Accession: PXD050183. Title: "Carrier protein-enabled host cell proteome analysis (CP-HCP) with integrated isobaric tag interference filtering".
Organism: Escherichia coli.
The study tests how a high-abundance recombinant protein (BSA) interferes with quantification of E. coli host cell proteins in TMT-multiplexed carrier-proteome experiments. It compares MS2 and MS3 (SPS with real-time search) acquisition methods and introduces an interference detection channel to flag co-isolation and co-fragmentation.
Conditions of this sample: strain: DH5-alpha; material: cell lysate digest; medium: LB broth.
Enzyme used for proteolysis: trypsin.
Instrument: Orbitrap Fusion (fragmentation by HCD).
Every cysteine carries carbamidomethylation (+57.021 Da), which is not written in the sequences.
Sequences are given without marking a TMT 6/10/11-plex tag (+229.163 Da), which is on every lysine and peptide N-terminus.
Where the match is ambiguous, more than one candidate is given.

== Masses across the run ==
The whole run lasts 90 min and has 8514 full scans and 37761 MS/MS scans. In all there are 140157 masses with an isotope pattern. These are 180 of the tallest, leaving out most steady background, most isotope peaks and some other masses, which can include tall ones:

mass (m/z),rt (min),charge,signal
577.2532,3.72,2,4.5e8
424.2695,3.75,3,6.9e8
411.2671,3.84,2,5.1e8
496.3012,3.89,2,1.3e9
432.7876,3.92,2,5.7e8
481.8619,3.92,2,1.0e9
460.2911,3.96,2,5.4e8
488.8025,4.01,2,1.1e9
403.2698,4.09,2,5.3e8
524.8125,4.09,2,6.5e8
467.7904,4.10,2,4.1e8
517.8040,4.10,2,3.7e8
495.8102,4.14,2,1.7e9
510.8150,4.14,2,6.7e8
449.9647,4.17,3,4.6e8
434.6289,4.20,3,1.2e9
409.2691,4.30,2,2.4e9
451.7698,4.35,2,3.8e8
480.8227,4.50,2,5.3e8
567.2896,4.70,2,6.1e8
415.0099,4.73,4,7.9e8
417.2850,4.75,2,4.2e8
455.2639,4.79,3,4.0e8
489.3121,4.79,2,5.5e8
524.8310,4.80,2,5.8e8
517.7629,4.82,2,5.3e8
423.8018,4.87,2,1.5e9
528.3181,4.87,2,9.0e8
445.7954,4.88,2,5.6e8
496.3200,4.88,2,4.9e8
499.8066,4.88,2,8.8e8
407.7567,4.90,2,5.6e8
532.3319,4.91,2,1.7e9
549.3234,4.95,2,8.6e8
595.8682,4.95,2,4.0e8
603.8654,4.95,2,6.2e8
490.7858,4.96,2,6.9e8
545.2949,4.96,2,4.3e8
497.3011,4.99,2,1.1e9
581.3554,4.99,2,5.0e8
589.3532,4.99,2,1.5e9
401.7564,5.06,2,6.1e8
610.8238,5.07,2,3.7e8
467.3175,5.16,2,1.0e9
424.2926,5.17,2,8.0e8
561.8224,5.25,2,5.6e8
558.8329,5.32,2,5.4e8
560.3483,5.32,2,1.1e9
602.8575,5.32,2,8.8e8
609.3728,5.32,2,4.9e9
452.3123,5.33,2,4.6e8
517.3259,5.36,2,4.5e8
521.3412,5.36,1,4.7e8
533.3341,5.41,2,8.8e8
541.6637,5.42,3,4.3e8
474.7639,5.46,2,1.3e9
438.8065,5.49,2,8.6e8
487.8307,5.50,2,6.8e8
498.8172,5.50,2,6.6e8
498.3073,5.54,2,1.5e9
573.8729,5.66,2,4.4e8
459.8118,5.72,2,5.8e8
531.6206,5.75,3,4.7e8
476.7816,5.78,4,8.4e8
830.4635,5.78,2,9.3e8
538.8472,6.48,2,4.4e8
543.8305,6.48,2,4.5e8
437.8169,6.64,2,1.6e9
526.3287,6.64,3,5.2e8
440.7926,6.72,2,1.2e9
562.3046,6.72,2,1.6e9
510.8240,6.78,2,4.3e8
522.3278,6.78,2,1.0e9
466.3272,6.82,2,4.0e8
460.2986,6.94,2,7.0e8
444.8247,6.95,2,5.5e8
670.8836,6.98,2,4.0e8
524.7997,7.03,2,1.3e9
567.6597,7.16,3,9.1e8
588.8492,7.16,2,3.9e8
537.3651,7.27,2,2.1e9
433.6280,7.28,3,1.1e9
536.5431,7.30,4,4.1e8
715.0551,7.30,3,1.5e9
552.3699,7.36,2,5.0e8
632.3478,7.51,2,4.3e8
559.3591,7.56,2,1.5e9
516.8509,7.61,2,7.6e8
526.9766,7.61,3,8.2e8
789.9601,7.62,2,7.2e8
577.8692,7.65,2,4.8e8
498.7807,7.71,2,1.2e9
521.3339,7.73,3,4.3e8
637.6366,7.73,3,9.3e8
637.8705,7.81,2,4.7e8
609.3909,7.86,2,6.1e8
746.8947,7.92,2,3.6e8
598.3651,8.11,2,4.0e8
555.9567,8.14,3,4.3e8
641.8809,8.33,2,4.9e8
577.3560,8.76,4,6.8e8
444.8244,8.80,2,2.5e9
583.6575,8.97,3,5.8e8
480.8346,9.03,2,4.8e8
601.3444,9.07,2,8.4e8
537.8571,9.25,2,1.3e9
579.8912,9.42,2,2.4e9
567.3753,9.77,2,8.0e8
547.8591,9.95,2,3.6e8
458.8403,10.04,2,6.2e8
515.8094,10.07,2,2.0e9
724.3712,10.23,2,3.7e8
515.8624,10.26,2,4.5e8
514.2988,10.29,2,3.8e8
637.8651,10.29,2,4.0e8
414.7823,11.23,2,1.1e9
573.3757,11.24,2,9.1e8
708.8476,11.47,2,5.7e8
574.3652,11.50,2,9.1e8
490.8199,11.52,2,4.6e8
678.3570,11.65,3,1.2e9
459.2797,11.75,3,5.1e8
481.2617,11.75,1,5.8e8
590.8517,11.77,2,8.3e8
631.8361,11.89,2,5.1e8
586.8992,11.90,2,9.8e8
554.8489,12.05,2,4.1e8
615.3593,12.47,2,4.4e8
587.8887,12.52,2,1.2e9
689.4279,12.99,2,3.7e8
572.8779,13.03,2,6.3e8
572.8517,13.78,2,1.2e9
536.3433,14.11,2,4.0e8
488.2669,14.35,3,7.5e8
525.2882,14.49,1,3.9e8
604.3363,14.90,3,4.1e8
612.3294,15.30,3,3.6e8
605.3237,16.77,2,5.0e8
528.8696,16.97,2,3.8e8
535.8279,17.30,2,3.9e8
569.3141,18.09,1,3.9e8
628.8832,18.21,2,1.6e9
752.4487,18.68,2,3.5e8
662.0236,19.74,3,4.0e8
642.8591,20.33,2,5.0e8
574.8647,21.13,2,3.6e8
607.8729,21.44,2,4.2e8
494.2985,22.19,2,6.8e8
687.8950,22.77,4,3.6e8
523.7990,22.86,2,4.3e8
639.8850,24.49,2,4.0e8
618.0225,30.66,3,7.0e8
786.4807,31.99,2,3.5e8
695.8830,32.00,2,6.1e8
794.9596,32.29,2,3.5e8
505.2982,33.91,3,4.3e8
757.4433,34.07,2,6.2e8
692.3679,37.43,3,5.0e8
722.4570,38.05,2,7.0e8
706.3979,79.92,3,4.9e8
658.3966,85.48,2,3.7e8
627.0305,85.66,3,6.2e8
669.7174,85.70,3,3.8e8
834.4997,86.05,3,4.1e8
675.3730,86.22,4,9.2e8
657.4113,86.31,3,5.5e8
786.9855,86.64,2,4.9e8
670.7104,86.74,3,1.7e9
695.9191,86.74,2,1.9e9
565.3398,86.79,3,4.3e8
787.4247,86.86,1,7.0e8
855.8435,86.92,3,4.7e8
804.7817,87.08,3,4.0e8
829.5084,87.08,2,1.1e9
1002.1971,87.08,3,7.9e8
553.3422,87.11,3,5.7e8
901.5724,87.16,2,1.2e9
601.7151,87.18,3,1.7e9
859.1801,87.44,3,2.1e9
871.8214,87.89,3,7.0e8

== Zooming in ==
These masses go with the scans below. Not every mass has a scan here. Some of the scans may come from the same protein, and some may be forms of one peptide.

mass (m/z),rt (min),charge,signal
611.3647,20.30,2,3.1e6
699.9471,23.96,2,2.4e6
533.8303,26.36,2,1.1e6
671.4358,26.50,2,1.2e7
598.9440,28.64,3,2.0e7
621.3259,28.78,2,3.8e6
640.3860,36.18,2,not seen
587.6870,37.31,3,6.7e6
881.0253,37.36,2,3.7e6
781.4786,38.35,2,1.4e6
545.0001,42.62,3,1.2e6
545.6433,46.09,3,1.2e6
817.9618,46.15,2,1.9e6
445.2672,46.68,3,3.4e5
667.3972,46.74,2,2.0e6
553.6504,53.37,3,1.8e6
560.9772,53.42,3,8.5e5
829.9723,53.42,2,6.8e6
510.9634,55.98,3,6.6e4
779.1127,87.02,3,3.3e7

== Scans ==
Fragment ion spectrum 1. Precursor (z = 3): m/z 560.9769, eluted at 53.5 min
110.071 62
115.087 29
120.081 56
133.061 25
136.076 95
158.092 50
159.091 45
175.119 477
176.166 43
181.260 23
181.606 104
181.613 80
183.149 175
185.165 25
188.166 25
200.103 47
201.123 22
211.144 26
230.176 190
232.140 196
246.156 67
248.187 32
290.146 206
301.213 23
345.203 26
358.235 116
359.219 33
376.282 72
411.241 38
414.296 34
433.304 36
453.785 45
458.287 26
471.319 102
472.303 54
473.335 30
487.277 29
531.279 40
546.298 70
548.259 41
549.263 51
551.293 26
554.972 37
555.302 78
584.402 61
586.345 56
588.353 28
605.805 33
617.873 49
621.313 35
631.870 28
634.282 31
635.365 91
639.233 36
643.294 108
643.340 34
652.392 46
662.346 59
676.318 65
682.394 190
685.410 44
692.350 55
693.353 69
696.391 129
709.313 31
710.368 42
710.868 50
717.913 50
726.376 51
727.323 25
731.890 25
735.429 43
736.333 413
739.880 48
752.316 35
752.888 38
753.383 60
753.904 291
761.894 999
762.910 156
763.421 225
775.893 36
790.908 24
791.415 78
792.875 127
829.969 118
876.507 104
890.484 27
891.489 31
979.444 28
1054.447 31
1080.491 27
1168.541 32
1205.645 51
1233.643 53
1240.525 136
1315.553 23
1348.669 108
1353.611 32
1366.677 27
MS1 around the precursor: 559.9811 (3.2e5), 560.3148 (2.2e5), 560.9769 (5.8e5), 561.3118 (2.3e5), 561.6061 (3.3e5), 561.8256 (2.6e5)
Explained peaks:
- y1-17, 158.092
- y1, 175.119
- y2, 290.146
- y9^2, 549.263
- parent-18^3, 554.972
- parent-17^3, 555.302
- b3, 584.402
- y10^2, 605.805
- y5-17, 639.233
- y11^2, 662.346
- y6-17, 752.316
- y8-17, 979.444
- y9-17, 1080.491
Top hit: QILTNIIQSEDR, carrying a sodium ion in place of a proton (+21.982 Da) at an undetermined site (0.40) or other (0.60)
From: Small-conductance mechanosensitive channel (mscS, P0C0S2), if the peptide is right

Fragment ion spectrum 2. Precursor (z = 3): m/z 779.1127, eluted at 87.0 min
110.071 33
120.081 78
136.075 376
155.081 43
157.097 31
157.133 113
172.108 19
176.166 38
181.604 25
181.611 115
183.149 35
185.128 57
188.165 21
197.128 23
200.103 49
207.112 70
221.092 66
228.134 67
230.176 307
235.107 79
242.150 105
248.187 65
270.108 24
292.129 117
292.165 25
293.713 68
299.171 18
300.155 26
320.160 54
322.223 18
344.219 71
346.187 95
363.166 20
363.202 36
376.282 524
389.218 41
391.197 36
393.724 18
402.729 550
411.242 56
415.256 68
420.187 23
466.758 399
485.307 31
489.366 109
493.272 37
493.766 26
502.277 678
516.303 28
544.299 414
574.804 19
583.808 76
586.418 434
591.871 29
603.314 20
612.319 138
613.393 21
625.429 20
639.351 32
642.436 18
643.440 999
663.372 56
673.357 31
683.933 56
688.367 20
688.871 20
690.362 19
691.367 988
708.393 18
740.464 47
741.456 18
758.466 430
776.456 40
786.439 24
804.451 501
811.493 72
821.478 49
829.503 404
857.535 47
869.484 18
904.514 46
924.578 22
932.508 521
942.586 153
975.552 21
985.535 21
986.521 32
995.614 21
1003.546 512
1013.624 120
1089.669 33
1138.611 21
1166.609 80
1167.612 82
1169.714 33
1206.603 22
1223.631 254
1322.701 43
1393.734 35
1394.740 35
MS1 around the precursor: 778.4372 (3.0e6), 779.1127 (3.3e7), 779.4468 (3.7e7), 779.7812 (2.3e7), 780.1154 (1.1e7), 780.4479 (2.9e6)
Explained peaks:
- Imm-F, 120.081
- Imm-Y, 136.075
- internal-GP, 155.081
- internal-GV, 157.097
- internal-AI-28, 157.133
- internal-QA-28, 172.108
- internal-AI, 185.128
- internal-QA, 200.103
- internal-AY-28, 207.112
- internal-YG, 221.092
- internal-GVA, 228.134
- internal-AY, 235.107
- internal-LQ, 242.150
- internal-DGP, 270.108
- internal-AYG, 292.129
- y3^2, 293.713
- internal-IAD, 300.155
- internal-YGV, 320.160
- y4^2, 322.223
- b1, 344.219
- internal-QAY, 363.166
- y1, 376.282
- internal-FLQ, 389.218
- internal-AYGV, 391.197
- b2, 415.256
- internal-QAYG, 420.187
- y2, 489.366
- a3, 516.303
- b3, 544.299
- y3, 586.418
- y4-18, 625.429
- y4, 643.440
- a4, 663.372
- b4-18, 673.357
- b4, 691.367
- y5-18, 740.464
- y5, 758.466
- a5, 776.456
- b5-18, 786.439
- b5, 804.451
- y6-18, 811.493
- y6, 829.503
- a6, 904.514
- y7-18, 924.578
- b6, 932.508
- y7, 942.586
- a7, 975.552
- b7-18, 985.535
- b7-17, 986.521
- y8-18, 995.614
- b7, 1003.546
- y8, 1013.624
- a8, 1138.611
- b8, 1166.609
- b8 13C, 1167.612
- y10, 1169.714
- b9-17, 1206.603
- b9, 1223.631
- b10, 1322.701
- b11, 1393.734
- b11 13C, 1394.740
Top hit: NAEFLQAYGVAIADGPLK (0.99)
From: Thiol peroxidase (tpx, P0A864)

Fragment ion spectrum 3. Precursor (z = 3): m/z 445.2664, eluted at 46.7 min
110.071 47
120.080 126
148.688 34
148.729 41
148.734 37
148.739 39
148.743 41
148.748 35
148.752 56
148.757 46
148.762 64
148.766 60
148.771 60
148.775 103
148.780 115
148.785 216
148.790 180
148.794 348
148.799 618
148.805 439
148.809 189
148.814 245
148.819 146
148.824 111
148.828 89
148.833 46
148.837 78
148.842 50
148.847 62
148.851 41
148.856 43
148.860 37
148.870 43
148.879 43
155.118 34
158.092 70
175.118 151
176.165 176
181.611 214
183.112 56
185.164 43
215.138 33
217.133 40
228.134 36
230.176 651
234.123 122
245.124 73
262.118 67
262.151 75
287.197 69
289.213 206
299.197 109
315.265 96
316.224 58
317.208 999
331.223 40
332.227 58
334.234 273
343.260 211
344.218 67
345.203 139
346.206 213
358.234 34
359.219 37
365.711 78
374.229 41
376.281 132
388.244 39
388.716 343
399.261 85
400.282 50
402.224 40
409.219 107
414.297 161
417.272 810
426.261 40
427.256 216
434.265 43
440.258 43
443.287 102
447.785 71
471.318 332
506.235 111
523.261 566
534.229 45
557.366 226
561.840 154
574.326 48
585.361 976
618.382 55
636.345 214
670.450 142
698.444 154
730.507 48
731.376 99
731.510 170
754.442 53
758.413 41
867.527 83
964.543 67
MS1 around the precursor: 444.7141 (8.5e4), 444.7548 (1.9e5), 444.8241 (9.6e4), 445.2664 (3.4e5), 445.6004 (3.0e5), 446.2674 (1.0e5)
Explained peaks:
- Imm-F, 120.080
- y1-17, 158.092
- y1, 175.118
- y2-17, 245.124
- y2, 262.151
- a1, 315.265
- b1, 343.260
- y3, 409.219
- b2, 414.297
- b3, 471.318
- y4-17, 506.235
- y4, 523.261
- a4, 557.366
- b4, 585.361
- y5, 636.345
- a5, 670.450
- b5, 698.444
Top hit: IAGNIINFSR (0.99)
From: Small-conductance mechanosensitive channel (mscS, P0C0S2)

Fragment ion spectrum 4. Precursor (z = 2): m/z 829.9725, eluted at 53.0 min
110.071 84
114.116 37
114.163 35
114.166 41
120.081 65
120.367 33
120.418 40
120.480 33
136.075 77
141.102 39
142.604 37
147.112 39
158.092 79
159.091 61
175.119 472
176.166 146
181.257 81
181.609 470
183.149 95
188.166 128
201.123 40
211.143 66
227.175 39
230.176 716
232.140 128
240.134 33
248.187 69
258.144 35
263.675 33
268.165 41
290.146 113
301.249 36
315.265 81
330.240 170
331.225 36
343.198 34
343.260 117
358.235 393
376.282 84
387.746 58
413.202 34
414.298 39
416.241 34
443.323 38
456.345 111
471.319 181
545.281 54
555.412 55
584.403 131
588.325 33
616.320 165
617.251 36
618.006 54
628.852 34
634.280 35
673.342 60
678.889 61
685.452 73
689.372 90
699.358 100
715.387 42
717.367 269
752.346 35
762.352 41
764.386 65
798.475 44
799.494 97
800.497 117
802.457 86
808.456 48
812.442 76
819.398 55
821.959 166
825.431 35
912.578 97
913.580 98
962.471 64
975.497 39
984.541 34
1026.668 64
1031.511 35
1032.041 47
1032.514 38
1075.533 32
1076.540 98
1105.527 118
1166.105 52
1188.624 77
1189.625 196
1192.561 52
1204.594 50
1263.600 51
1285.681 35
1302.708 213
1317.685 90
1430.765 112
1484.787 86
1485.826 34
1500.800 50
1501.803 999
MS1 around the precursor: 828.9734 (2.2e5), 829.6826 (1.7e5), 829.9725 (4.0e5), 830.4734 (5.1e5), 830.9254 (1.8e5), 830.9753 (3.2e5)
Explained peaks:
- y1-17, 158.092
- y1, 175.119
- y2, 290.146
- a1, 330.240
- b1, 358.235
- a2, 443.323
- b2, 471.319
- b3, 584.403
- y5-17, 617.251
- y5, 634.280
- b4, 685.452
- b5, 799.494
- b6, 912.578
- b6 13C, 913.580
- y9, 1075.533
- y10, 1188.624
- b11, 1484.787
Top hit: QILTNIIQSEDR (0.99)
From: Small-conductance mechanosensitive channel (mscS, P0C0S2)

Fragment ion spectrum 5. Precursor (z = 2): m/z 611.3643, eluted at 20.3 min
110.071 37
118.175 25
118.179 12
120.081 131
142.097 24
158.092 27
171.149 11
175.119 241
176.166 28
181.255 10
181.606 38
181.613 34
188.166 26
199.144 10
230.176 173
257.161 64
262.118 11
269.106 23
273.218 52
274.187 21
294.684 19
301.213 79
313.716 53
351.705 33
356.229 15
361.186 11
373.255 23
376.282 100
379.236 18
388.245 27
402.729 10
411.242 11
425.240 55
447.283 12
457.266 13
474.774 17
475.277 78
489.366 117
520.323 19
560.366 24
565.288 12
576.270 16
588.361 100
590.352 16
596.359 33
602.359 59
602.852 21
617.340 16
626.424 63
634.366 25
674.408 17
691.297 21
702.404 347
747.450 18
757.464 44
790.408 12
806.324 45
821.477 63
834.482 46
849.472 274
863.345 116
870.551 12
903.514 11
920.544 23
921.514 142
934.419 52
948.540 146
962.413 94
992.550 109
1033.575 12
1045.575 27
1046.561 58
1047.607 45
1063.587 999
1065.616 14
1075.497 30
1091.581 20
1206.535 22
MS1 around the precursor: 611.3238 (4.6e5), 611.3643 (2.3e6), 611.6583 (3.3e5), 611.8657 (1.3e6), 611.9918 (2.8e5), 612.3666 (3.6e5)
Explained peaks:
- Imm-F, 120.081
- y1-17, 158.092
- internal-VV-28, 171.149
- y1, 175.119
- internal-VV, 199.144
- y2-17, 257.161
- internal-NF, 262.118
- y2, 274.187
- b1, 301.213
- y3-17, 356.229
- internal-NFV, 361.186
- y3, 373.255
- b2, 388.245
- a3, 447.283
- b3-18, 457.266
- b3, 475.277
- y4, 520.323
- b4, 588.361
- parent-18^2, 602.359
- parent-17^2, 602.852
- y5-17, 617.340
- y5, 634.366
- a5, 674.408
- b5, 702.404
- y6, 747.450
- a6, 821.477
- y7, 834.482
- b6, 849.472
- y8-18, 903.514
- a7, 920.544
- y8, 921.514
- b7, 948.540
- b8, 1047.607
Top hit: ASSINFVVR (0.99)
From: Small-conductance mechanosensitive channel (mscS, P0C0S2)

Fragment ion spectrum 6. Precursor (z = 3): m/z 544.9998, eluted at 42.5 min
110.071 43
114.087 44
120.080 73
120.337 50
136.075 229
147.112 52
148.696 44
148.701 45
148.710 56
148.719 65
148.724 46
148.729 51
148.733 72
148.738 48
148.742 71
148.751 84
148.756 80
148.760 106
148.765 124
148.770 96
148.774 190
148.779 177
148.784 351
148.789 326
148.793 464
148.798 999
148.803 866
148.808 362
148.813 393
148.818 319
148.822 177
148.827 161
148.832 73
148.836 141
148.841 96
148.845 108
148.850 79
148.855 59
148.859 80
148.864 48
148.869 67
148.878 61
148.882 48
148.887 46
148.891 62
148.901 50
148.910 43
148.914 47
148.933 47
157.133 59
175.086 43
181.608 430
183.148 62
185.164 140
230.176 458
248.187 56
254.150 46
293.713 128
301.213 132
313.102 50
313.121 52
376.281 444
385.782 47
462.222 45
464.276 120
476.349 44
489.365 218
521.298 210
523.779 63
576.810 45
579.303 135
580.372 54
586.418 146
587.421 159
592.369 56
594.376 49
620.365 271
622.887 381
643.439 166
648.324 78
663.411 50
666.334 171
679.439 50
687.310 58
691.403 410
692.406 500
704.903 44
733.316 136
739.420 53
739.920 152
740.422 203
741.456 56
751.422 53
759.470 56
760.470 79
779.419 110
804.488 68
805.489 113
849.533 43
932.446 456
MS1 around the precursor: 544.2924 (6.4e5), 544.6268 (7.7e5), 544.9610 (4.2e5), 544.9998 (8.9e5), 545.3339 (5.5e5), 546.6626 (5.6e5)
Against scan 2, this peptide measures about 702.34 Da lighter. The peaks in common include scan 2's y1, y2, y3, y3^2 and y4. Moved by the same mass: scan 2's b7 to 301.213 (b1 here), b8 to 464.276 (b2 here), b9 to 521.298 (b3 here), b10 to 620.365 (b4 here), b11 to 691.403 (b5 here).
Explained peaks:
- Imm-Y, 136.075
- y3^2, 293.713
- b1, 301.213
- y1, 376.281
- b2, 464.276
- y2, 489.365
- b3, 521.298
- y3, 586.418
- a4, 592.369
- b4, 620.365
- y4, 643.439
- a5, 663.411
- b5, 691.403
- b6, 804.488
Top hit: AYGVAIADGPLK (0.99)
From: Thiol peroxidase (tpx, P0A864)

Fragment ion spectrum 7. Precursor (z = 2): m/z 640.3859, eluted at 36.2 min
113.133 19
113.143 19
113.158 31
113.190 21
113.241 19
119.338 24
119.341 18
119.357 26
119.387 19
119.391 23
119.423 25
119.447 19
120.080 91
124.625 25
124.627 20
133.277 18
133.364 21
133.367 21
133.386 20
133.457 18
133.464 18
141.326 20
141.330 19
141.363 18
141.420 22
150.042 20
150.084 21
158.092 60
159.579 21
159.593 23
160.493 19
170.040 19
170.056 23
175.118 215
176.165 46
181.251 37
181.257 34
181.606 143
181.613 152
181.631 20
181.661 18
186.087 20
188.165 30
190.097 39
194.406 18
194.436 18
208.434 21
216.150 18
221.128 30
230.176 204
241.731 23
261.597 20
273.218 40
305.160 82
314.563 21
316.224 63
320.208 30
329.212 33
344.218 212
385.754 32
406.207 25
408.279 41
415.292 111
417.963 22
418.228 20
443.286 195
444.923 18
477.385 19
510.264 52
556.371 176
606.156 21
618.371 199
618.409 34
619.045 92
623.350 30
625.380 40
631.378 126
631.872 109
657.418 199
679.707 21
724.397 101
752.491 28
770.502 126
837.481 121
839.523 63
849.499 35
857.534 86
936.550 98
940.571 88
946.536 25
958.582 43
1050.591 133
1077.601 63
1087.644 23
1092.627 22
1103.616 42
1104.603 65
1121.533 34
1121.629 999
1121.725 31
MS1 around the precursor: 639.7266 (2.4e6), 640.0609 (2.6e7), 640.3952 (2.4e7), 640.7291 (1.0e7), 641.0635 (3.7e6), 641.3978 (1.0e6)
Explained peaks:
- Imm-F, 120.080
- y1-17, 158.092
- y1, 175.118
- y2-17, 305.160
- a1, 316.224
- b1, 344.218
- y3-17, 406.207
- a2, 415.292
- b2, 443.286
- y4, 510.264
- b3, 556.371
- y5, 623.350
- parent-18^2, 631.378
- parent-17^2, 631.872
- b4, 657.418
- y6, 724.397
- b5-18, 752.491
- b5, 770.502
- y7, 837.481
- b6-18, 839.523
- b6, 857.534
- y8, 936.550
- b7-18, 940.571
- b7, 958.582
- b8-18, 1087.644
Top hit: NVITLSTFR (0.99)
From: Thiol peroxidase (tpx, P0A864)

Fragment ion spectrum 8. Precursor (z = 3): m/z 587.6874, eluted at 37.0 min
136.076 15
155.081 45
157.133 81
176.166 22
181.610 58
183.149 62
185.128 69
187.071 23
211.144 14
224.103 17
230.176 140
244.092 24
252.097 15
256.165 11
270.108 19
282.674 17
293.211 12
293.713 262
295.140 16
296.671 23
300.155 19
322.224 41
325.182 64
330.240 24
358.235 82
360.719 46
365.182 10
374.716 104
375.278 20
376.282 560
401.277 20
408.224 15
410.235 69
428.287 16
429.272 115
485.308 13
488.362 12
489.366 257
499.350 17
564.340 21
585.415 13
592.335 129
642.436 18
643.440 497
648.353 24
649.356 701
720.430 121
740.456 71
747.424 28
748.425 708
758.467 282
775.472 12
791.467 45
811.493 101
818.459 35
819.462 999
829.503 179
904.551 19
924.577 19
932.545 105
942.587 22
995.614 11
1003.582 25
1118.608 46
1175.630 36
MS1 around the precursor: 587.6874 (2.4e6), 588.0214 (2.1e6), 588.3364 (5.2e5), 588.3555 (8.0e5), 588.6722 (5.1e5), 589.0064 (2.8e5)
Against scan 6, the neutral mass is about 128.06 Da heavier. The peaks in common include that scan's y1, y2, y3^2 and y4. Shifted by that mass: that scan's b1 to 429.272 (b2 here), b2 to 592.335 (b3 here), b3 to 649.356 (b4 here), b4 to 748.425 (b5 here), b5 to 819.462 (b6 here).
Explained peaks:
- Imm-Y, 136.076
- internal-GP, 155.081
- internal-AI-28, 157.133
- internal-PL-28, 183.149
- internal-AI, 185.128
- internal-AD, 187.071
- internal-PL, 211.144
- internal-ADG, 244.092
- internal-AIA, 256.165
- internal-DGP, 270.108
- y3^2, 293.713
- internal-IAD, 300.155
- y4^2, 322.224
- a1, 330.240
- b1, 358.235
- y1, 376.282
- a2, 401.277
- b2, 429.272
- y2, 489.366
- a3, 564.340
- b3, 592.335
- y4, 643.440
- b4, 649.356
- a5, 720.430
- y5-18, 740.456
- b5, 748.425
- y5, 758.467
- a6, 791.467
- y6-18, 811.493
- b6, 819.462
- y6, 829.503
- a7, 904.551
- y7-18, 924.577
- b7, 932.545
- y7, 942.587
- y8-18, 995.614
- b8, 1003.582
- b9, 1118.608
- b10, 1175.630
Top hit: QAYGVAIADGPLK (0.99)
From: Thiol peroxidase (tpx, P0A864)

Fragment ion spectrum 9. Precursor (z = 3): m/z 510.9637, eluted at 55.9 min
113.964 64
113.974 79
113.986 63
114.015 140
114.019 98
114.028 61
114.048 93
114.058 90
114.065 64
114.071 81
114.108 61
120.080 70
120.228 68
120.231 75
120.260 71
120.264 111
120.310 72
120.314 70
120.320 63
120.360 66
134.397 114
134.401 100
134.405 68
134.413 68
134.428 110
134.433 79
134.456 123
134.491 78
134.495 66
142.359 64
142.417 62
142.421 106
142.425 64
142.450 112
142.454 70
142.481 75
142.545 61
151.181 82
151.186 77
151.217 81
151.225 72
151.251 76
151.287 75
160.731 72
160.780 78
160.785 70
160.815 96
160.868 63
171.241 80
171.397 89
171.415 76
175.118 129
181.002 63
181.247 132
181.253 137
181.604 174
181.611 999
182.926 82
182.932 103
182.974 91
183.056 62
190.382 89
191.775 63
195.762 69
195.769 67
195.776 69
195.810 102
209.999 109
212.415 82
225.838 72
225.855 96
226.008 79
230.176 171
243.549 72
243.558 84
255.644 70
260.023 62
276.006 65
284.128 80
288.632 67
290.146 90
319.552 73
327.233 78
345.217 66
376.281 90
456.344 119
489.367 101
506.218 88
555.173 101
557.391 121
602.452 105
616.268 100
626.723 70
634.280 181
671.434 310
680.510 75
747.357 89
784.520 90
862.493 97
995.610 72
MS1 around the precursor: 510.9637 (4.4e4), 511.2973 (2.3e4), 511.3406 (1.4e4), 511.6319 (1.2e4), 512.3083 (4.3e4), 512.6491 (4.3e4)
Compared with scan 4, this peptide measures about 128.06 Da lighter. Shared peaks include scan 4's y1, y2 and y5. Shifted by that mass: scan 4's b3 to 456.344 (b2 here), b4 to 557.391 (b3 here), b5 to 671.434 (b4 here), b6 to 784.520 (b5 here).
Explained peaks:
- y1, 175.118
- y2, 290.146
- b2, 456.344
- y4, 506.218
- b3, 557.391
- y5-18, 616.268
- y5, 634.280
- b4, 671.434
- y6, 747.357
- b5, 784.520
Top hit: ILTNIIQSEDR (0.90)
From: Small-conductance mechanosensitive channel (mscS, P0C0S2)

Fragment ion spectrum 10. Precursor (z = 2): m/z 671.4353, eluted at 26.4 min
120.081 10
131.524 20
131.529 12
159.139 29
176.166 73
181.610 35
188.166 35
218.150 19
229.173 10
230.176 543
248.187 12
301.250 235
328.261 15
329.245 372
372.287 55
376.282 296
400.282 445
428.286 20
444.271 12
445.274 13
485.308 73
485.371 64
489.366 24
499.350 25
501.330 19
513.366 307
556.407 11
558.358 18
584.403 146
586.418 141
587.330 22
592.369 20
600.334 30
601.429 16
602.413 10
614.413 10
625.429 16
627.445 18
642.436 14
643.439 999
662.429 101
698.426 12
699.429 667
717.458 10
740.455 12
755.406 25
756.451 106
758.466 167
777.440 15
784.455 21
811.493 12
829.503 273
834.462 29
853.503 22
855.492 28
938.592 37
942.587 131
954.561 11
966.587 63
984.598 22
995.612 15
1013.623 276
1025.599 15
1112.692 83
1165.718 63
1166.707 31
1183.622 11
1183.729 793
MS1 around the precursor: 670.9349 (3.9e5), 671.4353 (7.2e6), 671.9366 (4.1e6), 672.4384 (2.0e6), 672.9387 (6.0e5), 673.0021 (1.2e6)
Compared with scan 6, the neutral mass is about 291.12 Da lighter. The peaks in common include that scan's y1, y2, y3 and y4. Moved by the same mass: that scan's b4 to 329.245 (b1 here), b5 to 400.282 (b2 here), b6 to 513.366 (b3 here).
Explained peaks:
- a1, 301.250
- b1, 329.245
- a2, 372.287
- y1, 376.282
- b2, 400.282
- a3, 485.371
- y2, 489.366
- b3, 513.366
- a4, 556.407
- b4, 584.403
- y3, 586.418
- y4-18, 625.429
- y4, 643.439
- parent-18^2, 662.429
- b5, 699.429
- y5-18, 740.455
- b6, 756.451
- y5, 758.466
- y6-18, 811.493
- y6, 829.503
- b7, 853.503
- a8, 938.592
- y7, 942.587
- b8, 966.587
- y8-18, 995.612
- y8, 1013.623
Top hit: VAIADGPLK (0.99)
From: Thiol peroxidase (tpx, P0A864)

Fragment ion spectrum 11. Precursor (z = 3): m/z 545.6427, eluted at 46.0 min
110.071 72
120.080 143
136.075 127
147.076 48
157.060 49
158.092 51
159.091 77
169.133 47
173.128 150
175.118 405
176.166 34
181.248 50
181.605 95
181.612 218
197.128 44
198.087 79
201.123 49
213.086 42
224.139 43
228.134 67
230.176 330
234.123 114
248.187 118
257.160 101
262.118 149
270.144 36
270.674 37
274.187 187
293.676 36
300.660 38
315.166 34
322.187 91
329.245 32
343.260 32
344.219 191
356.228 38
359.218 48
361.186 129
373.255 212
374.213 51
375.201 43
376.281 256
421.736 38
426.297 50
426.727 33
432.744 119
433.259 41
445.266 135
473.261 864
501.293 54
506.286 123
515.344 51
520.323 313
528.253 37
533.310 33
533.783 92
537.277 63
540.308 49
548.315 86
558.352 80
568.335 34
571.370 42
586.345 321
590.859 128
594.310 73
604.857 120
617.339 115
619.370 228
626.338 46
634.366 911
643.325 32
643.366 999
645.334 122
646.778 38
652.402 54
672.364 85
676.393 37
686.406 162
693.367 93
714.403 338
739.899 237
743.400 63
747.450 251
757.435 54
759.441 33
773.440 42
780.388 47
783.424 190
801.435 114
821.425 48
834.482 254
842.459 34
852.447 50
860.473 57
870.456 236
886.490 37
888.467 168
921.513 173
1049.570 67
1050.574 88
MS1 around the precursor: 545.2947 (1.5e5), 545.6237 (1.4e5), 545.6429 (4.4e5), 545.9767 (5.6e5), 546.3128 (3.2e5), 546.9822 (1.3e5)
Relative to scan 5, the neutral mass is about 413.19 Da heavier. Shared peaks include scan 5's y1, y2, y3, y4, y5, y6, y7 and y8. Shifted by that mass: that scan's b1 to 714.403 (b5 here), b2 to 801.435 (b6 here), b3 to 888.467 (b7 here).
Explained peaks:
- Imm-F, 120.080
- y1-17, 158.092
- internal-SI-28, 173.128
- y1, 175.118
- internal-SI, 201.123
- internal-IN, 228.134
- internal-NF-28, 234.123
- y2-17, 257.160
- internal-NF, 262.118
- y2, 274.187
- internal-SIN, 315.166
- y3-17, 356.228
- internal-NFV, 361.186
- y3, 373.255
- internal-INF, 375.201
- y4, 520.323
- b3, 586.345
- y5-17, 617.339
- b4-17, 626.338
- y5, 634.366
- b4, 643.366
- a5, 686.406
- b5, 714.403
- y6, 747.450
- b6-18, 783.424
- b6, 801.435
- y7, 834.482
- b7-18, 870.456
- b7, 888.467
- y8, 921.513
- y10, 1049.570
Top hit: NELGASSINFVVR (0.99)
From: Small-conductance mechanosensitive channel (mscS, P0C0S2)

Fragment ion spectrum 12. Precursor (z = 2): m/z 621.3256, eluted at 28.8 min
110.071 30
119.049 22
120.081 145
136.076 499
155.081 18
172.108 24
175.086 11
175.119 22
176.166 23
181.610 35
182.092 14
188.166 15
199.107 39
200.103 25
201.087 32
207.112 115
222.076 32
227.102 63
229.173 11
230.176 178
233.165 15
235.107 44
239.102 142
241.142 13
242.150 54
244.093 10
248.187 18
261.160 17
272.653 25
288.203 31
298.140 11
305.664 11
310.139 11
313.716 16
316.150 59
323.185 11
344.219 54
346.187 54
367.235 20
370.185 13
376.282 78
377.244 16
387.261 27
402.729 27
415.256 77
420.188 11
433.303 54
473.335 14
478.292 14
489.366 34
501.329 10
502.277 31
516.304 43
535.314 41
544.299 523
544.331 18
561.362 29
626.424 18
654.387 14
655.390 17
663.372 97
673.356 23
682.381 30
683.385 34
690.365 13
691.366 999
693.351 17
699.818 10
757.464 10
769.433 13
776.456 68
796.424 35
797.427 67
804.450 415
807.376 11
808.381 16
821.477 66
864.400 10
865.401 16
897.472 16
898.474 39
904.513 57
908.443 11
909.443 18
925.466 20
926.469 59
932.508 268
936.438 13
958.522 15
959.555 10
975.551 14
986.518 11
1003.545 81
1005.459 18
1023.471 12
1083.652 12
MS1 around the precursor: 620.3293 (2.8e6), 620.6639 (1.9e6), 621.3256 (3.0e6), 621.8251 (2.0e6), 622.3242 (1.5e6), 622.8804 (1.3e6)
Relative to scan 2, the neutral mass is about 1093.68 Da lighter. The peaks in common include scan 2's b1, b2, b3, b4, b5, b6 and b7.
Explained peaks:
- Imm-F, 120.081
- Imm-Y, 136.076
- internal-QA-28, 172.108
- internal-QA, 200.103
- internal-AE, 201.087
- internal-AY-28, 207.112
- internal-FL-28, 233.165
- internal-AY, 235.107
- y2, 239.102
- internal-LQ, 242.150
- internal-FL, 261.160
- y3, 310.139
- b1, 344.219
- a2, 387.261
- b2, 415.256
- y4-18, 420.188
- a3, 516.304
- b3, 544.299
- a4, 663.372
- b4-18, 673.356
- b4, 691.366
- a5, 776.456
- b5, 804.450
- a6, 904.513
- b6, 932.508
- a7, 975.551
- b7-17, 986.518
- b7, 1003.545
Top hit: NAEFLQAYG (0.99)
From: Thiol peroxidase (tpx, P0A864)

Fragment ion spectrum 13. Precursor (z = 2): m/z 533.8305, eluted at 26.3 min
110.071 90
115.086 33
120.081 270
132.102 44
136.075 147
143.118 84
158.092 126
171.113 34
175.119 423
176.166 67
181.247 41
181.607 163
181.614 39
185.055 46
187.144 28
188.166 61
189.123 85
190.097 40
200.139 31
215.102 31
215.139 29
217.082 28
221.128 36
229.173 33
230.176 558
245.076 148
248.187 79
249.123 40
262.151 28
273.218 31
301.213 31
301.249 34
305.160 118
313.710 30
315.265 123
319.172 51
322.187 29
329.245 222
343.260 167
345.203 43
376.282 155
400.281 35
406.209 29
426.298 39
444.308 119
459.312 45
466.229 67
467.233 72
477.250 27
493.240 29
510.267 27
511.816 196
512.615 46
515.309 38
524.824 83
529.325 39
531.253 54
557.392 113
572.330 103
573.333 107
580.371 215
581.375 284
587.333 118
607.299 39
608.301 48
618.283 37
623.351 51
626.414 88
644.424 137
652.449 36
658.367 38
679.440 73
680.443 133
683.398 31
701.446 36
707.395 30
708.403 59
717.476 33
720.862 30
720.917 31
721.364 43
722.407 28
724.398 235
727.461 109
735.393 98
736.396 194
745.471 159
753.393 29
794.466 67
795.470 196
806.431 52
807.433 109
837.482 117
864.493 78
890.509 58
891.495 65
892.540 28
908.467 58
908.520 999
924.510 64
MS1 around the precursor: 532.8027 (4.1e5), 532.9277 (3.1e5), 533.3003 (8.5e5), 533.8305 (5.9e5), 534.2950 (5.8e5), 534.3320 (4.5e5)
Relative to scan 7, this peptide measures about 213.11 Da lighter. Recurring here: scan 7's y1, y4, y5 and y6. Moved by the same mass: that scan's b3 to 343.260 (b1 here), b4 to 444.308 (b2 here), b5 to 557.392 (b3 here), b6 to 644.424 (b4 here), b7 to 745.471 (b5 here).
Explained peaks:
- Imm-F, 120.081
- y1-17, 158.092
- y1, 175.119
- y2-17, 305.160
- a1, 315.265
- y2, 322.187
- b1, 343.260
- y3-17, 406.209
- b2-18, 426.298
- b2, 444.308
- y4-17, 493.240
- y4, 510.267
- parent-18^2, 524.824
- b3, 557.392
- y5, 623.351
- b4-18, 626.414
- b4, 644.424
- a5, 717.476
- y6, 724.398
- b5-18, 727.461
- b5, 745.471
- b6, 892.540
Top hit: ITLSTFR (0.98)
From: Thiol peroxidase (tpx, P0A864)

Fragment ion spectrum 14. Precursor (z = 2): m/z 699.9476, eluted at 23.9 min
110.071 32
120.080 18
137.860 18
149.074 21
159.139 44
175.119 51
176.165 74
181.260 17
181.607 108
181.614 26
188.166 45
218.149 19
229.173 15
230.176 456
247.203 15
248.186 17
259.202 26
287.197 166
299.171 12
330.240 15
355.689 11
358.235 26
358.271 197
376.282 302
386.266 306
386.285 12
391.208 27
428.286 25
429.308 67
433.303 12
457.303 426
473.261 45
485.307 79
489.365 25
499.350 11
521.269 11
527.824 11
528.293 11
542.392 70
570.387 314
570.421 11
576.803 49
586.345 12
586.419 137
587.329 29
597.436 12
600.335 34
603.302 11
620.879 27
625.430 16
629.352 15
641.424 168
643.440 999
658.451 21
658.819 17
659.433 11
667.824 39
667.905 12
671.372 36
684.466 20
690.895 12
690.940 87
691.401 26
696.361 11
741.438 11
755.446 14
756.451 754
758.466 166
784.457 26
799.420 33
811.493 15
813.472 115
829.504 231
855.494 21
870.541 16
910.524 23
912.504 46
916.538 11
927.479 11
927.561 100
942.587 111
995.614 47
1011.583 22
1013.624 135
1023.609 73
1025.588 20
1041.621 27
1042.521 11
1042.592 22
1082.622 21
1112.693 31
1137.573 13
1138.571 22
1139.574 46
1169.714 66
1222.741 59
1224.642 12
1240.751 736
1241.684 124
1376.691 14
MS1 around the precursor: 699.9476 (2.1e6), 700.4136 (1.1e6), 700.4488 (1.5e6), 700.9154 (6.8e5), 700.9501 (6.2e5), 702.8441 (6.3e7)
Compared with scan 10, the neutral mass is about 57.02 Da heavier. Shared peaks include that scan's y1, y2, y3, y4, y5, y6, y7 and y8. Moved by the same mass: scan 10's b1 to 386.266 (b2 here), b2 to 457.303 (b3 here), b3 to 570.387 (b4 here), b4 to 641.424 (b5 here), b5 to 756.451 (b6 here).
Explained peaks:
- a1, 259.202
- b1, 287.197
- a2, 358.271
- y1, 376.282
- b2, 386.266
- a3, 429.308
- b3, 457.303
- y2, 489.365
- a4, 542.392
- b4, 570.387
- y3, 586.419
- y4-18, 625.430
- b5, 641.424
- y4, 643.440
- parent-18^2, 690.940
- y5-17, 741.438
- b6, 756.451
- y5, 758.466
- y6-18, 811.493
- b7, 813.472
- y6, 829.504
- b8, 910.524
- y7, 942.587
- y8-18, 995.614
- y8, 1013.624
- b9, 1023.609
- y9, 1112.693
Top hit: GVAIADGPLK (0.99)
From: Thiol peroxidase (tpx, P0A864)

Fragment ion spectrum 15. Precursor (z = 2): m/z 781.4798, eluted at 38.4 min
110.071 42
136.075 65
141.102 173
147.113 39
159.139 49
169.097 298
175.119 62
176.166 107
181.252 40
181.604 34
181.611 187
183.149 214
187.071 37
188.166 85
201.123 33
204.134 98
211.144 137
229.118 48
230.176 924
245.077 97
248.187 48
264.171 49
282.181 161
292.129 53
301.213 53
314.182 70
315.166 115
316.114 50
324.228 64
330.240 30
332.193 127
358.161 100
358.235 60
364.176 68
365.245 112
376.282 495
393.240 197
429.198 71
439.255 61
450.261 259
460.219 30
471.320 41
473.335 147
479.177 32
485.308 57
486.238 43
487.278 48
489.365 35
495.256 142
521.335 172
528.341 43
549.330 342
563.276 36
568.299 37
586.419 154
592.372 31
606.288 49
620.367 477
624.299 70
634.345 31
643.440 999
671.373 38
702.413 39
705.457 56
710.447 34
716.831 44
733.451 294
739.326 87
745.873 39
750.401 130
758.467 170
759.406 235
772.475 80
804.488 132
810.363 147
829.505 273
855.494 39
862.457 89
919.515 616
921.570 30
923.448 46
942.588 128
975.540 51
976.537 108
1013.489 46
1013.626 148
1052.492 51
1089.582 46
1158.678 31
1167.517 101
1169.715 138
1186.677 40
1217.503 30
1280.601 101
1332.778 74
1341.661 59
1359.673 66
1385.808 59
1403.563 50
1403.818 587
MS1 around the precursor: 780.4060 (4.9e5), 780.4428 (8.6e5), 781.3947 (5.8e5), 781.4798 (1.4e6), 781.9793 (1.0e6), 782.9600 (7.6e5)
Relative to scan 6, the neutral mass is about 71.03 Da lighter. Shared peaks include scan 6's y1, y2, y3 and y4. Shifted by that mass: that scan's b2 to 393.240 (b1 here), b3 to 450.261 (b2 here), b4 to 549.330 (b3 here), b5 to 620.367 (b4 here), b6 to 733.451 (b5 here).
Explained peaks:
- Imm-Y, 136.075
- internal-PL-28, 183.149
- internal-AD, 187.071
- internal-PL, 211.144
- a1, 365.245
- y1, 376.282
- b1, 393.240
- b2, 450.261
- y2, 489.365
- a3, 521.335
- b3, 549.330
- y3, 586.419
- a4, 592.372
- b4, 620.367
- y4, 643.440
- a5, 705.457
- b5, 733.451
- y5, 758.467
- parent-18^2, 772.475
- b6, 804.488
- y6, 829.505
- b7, 919.515
- y7, 942.588
- b8, 976.537
- y8, 1013.626
- a10, 1158.678
- y10, 1169.715
- b10, 1186.677
Top hit: YGVAIADGPLK (0.99)
From: Thiol peroxidase (tpx, P0A864)

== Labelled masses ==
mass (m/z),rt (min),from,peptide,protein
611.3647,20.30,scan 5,ASSINFVVR,mscS
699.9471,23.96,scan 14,GVAIADGPLK,tpx
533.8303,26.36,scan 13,ITLSTFR,tpx
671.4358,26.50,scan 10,VAIADGPLK,tpx
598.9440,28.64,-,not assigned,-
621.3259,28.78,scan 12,NAEFLQAYG,tpx
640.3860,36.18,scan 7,NVITLSTFR,tpx
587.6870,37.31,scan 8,QAYGVAIADGPLK,tpx
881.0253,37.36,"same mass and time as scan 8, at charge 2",QAYGVAIADGPLK,tpx
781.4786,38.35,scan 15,YGVAIADGPLK,tpx
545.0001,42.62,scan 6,AYGVAIADGPLK,tpx
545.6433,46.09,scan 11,NELGASSINFVVR,mscS
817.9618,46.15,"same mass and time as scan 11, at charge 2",NELGASSINFVVR,mscS
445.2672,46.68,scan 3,IAGNIINFSR,mscS
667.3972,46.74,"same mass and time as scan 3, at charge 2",IAGNIINFSR,mscS
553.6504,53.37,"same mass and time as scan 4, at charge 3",QILTNIIQSEDR,mscS
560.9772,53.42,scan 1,"QILTNIIQSEDR, carrying a sodium ion in place of a proton (+21.982 Da) at an undetermined site (only a guess)","mscS, if the peptide is right"
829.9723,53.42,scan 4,QILTNIIQSEDR,mscS
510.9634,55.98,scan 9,ILTNIIQSEDR,mscS
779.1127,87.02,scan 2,NAEFLQAYGVAIADGPLK,tpx

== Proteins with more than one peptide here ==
- Scans 2, 6, 7, 8, 10, 12, 13, 14 and 15: 9 peptides of Thiol peroxidase (tpx, P0A864). These scans cover residues 102-128 of its 168 residues.
- Scans 3, 4, 5, 9 and 11: 5 peptides of Small-conductance mechanosensitive channel (mscS, P0C0S2). These scans cover residues 171-180, 203-214 and 226-238 of its 286 residues. Scan 1 may belong here too.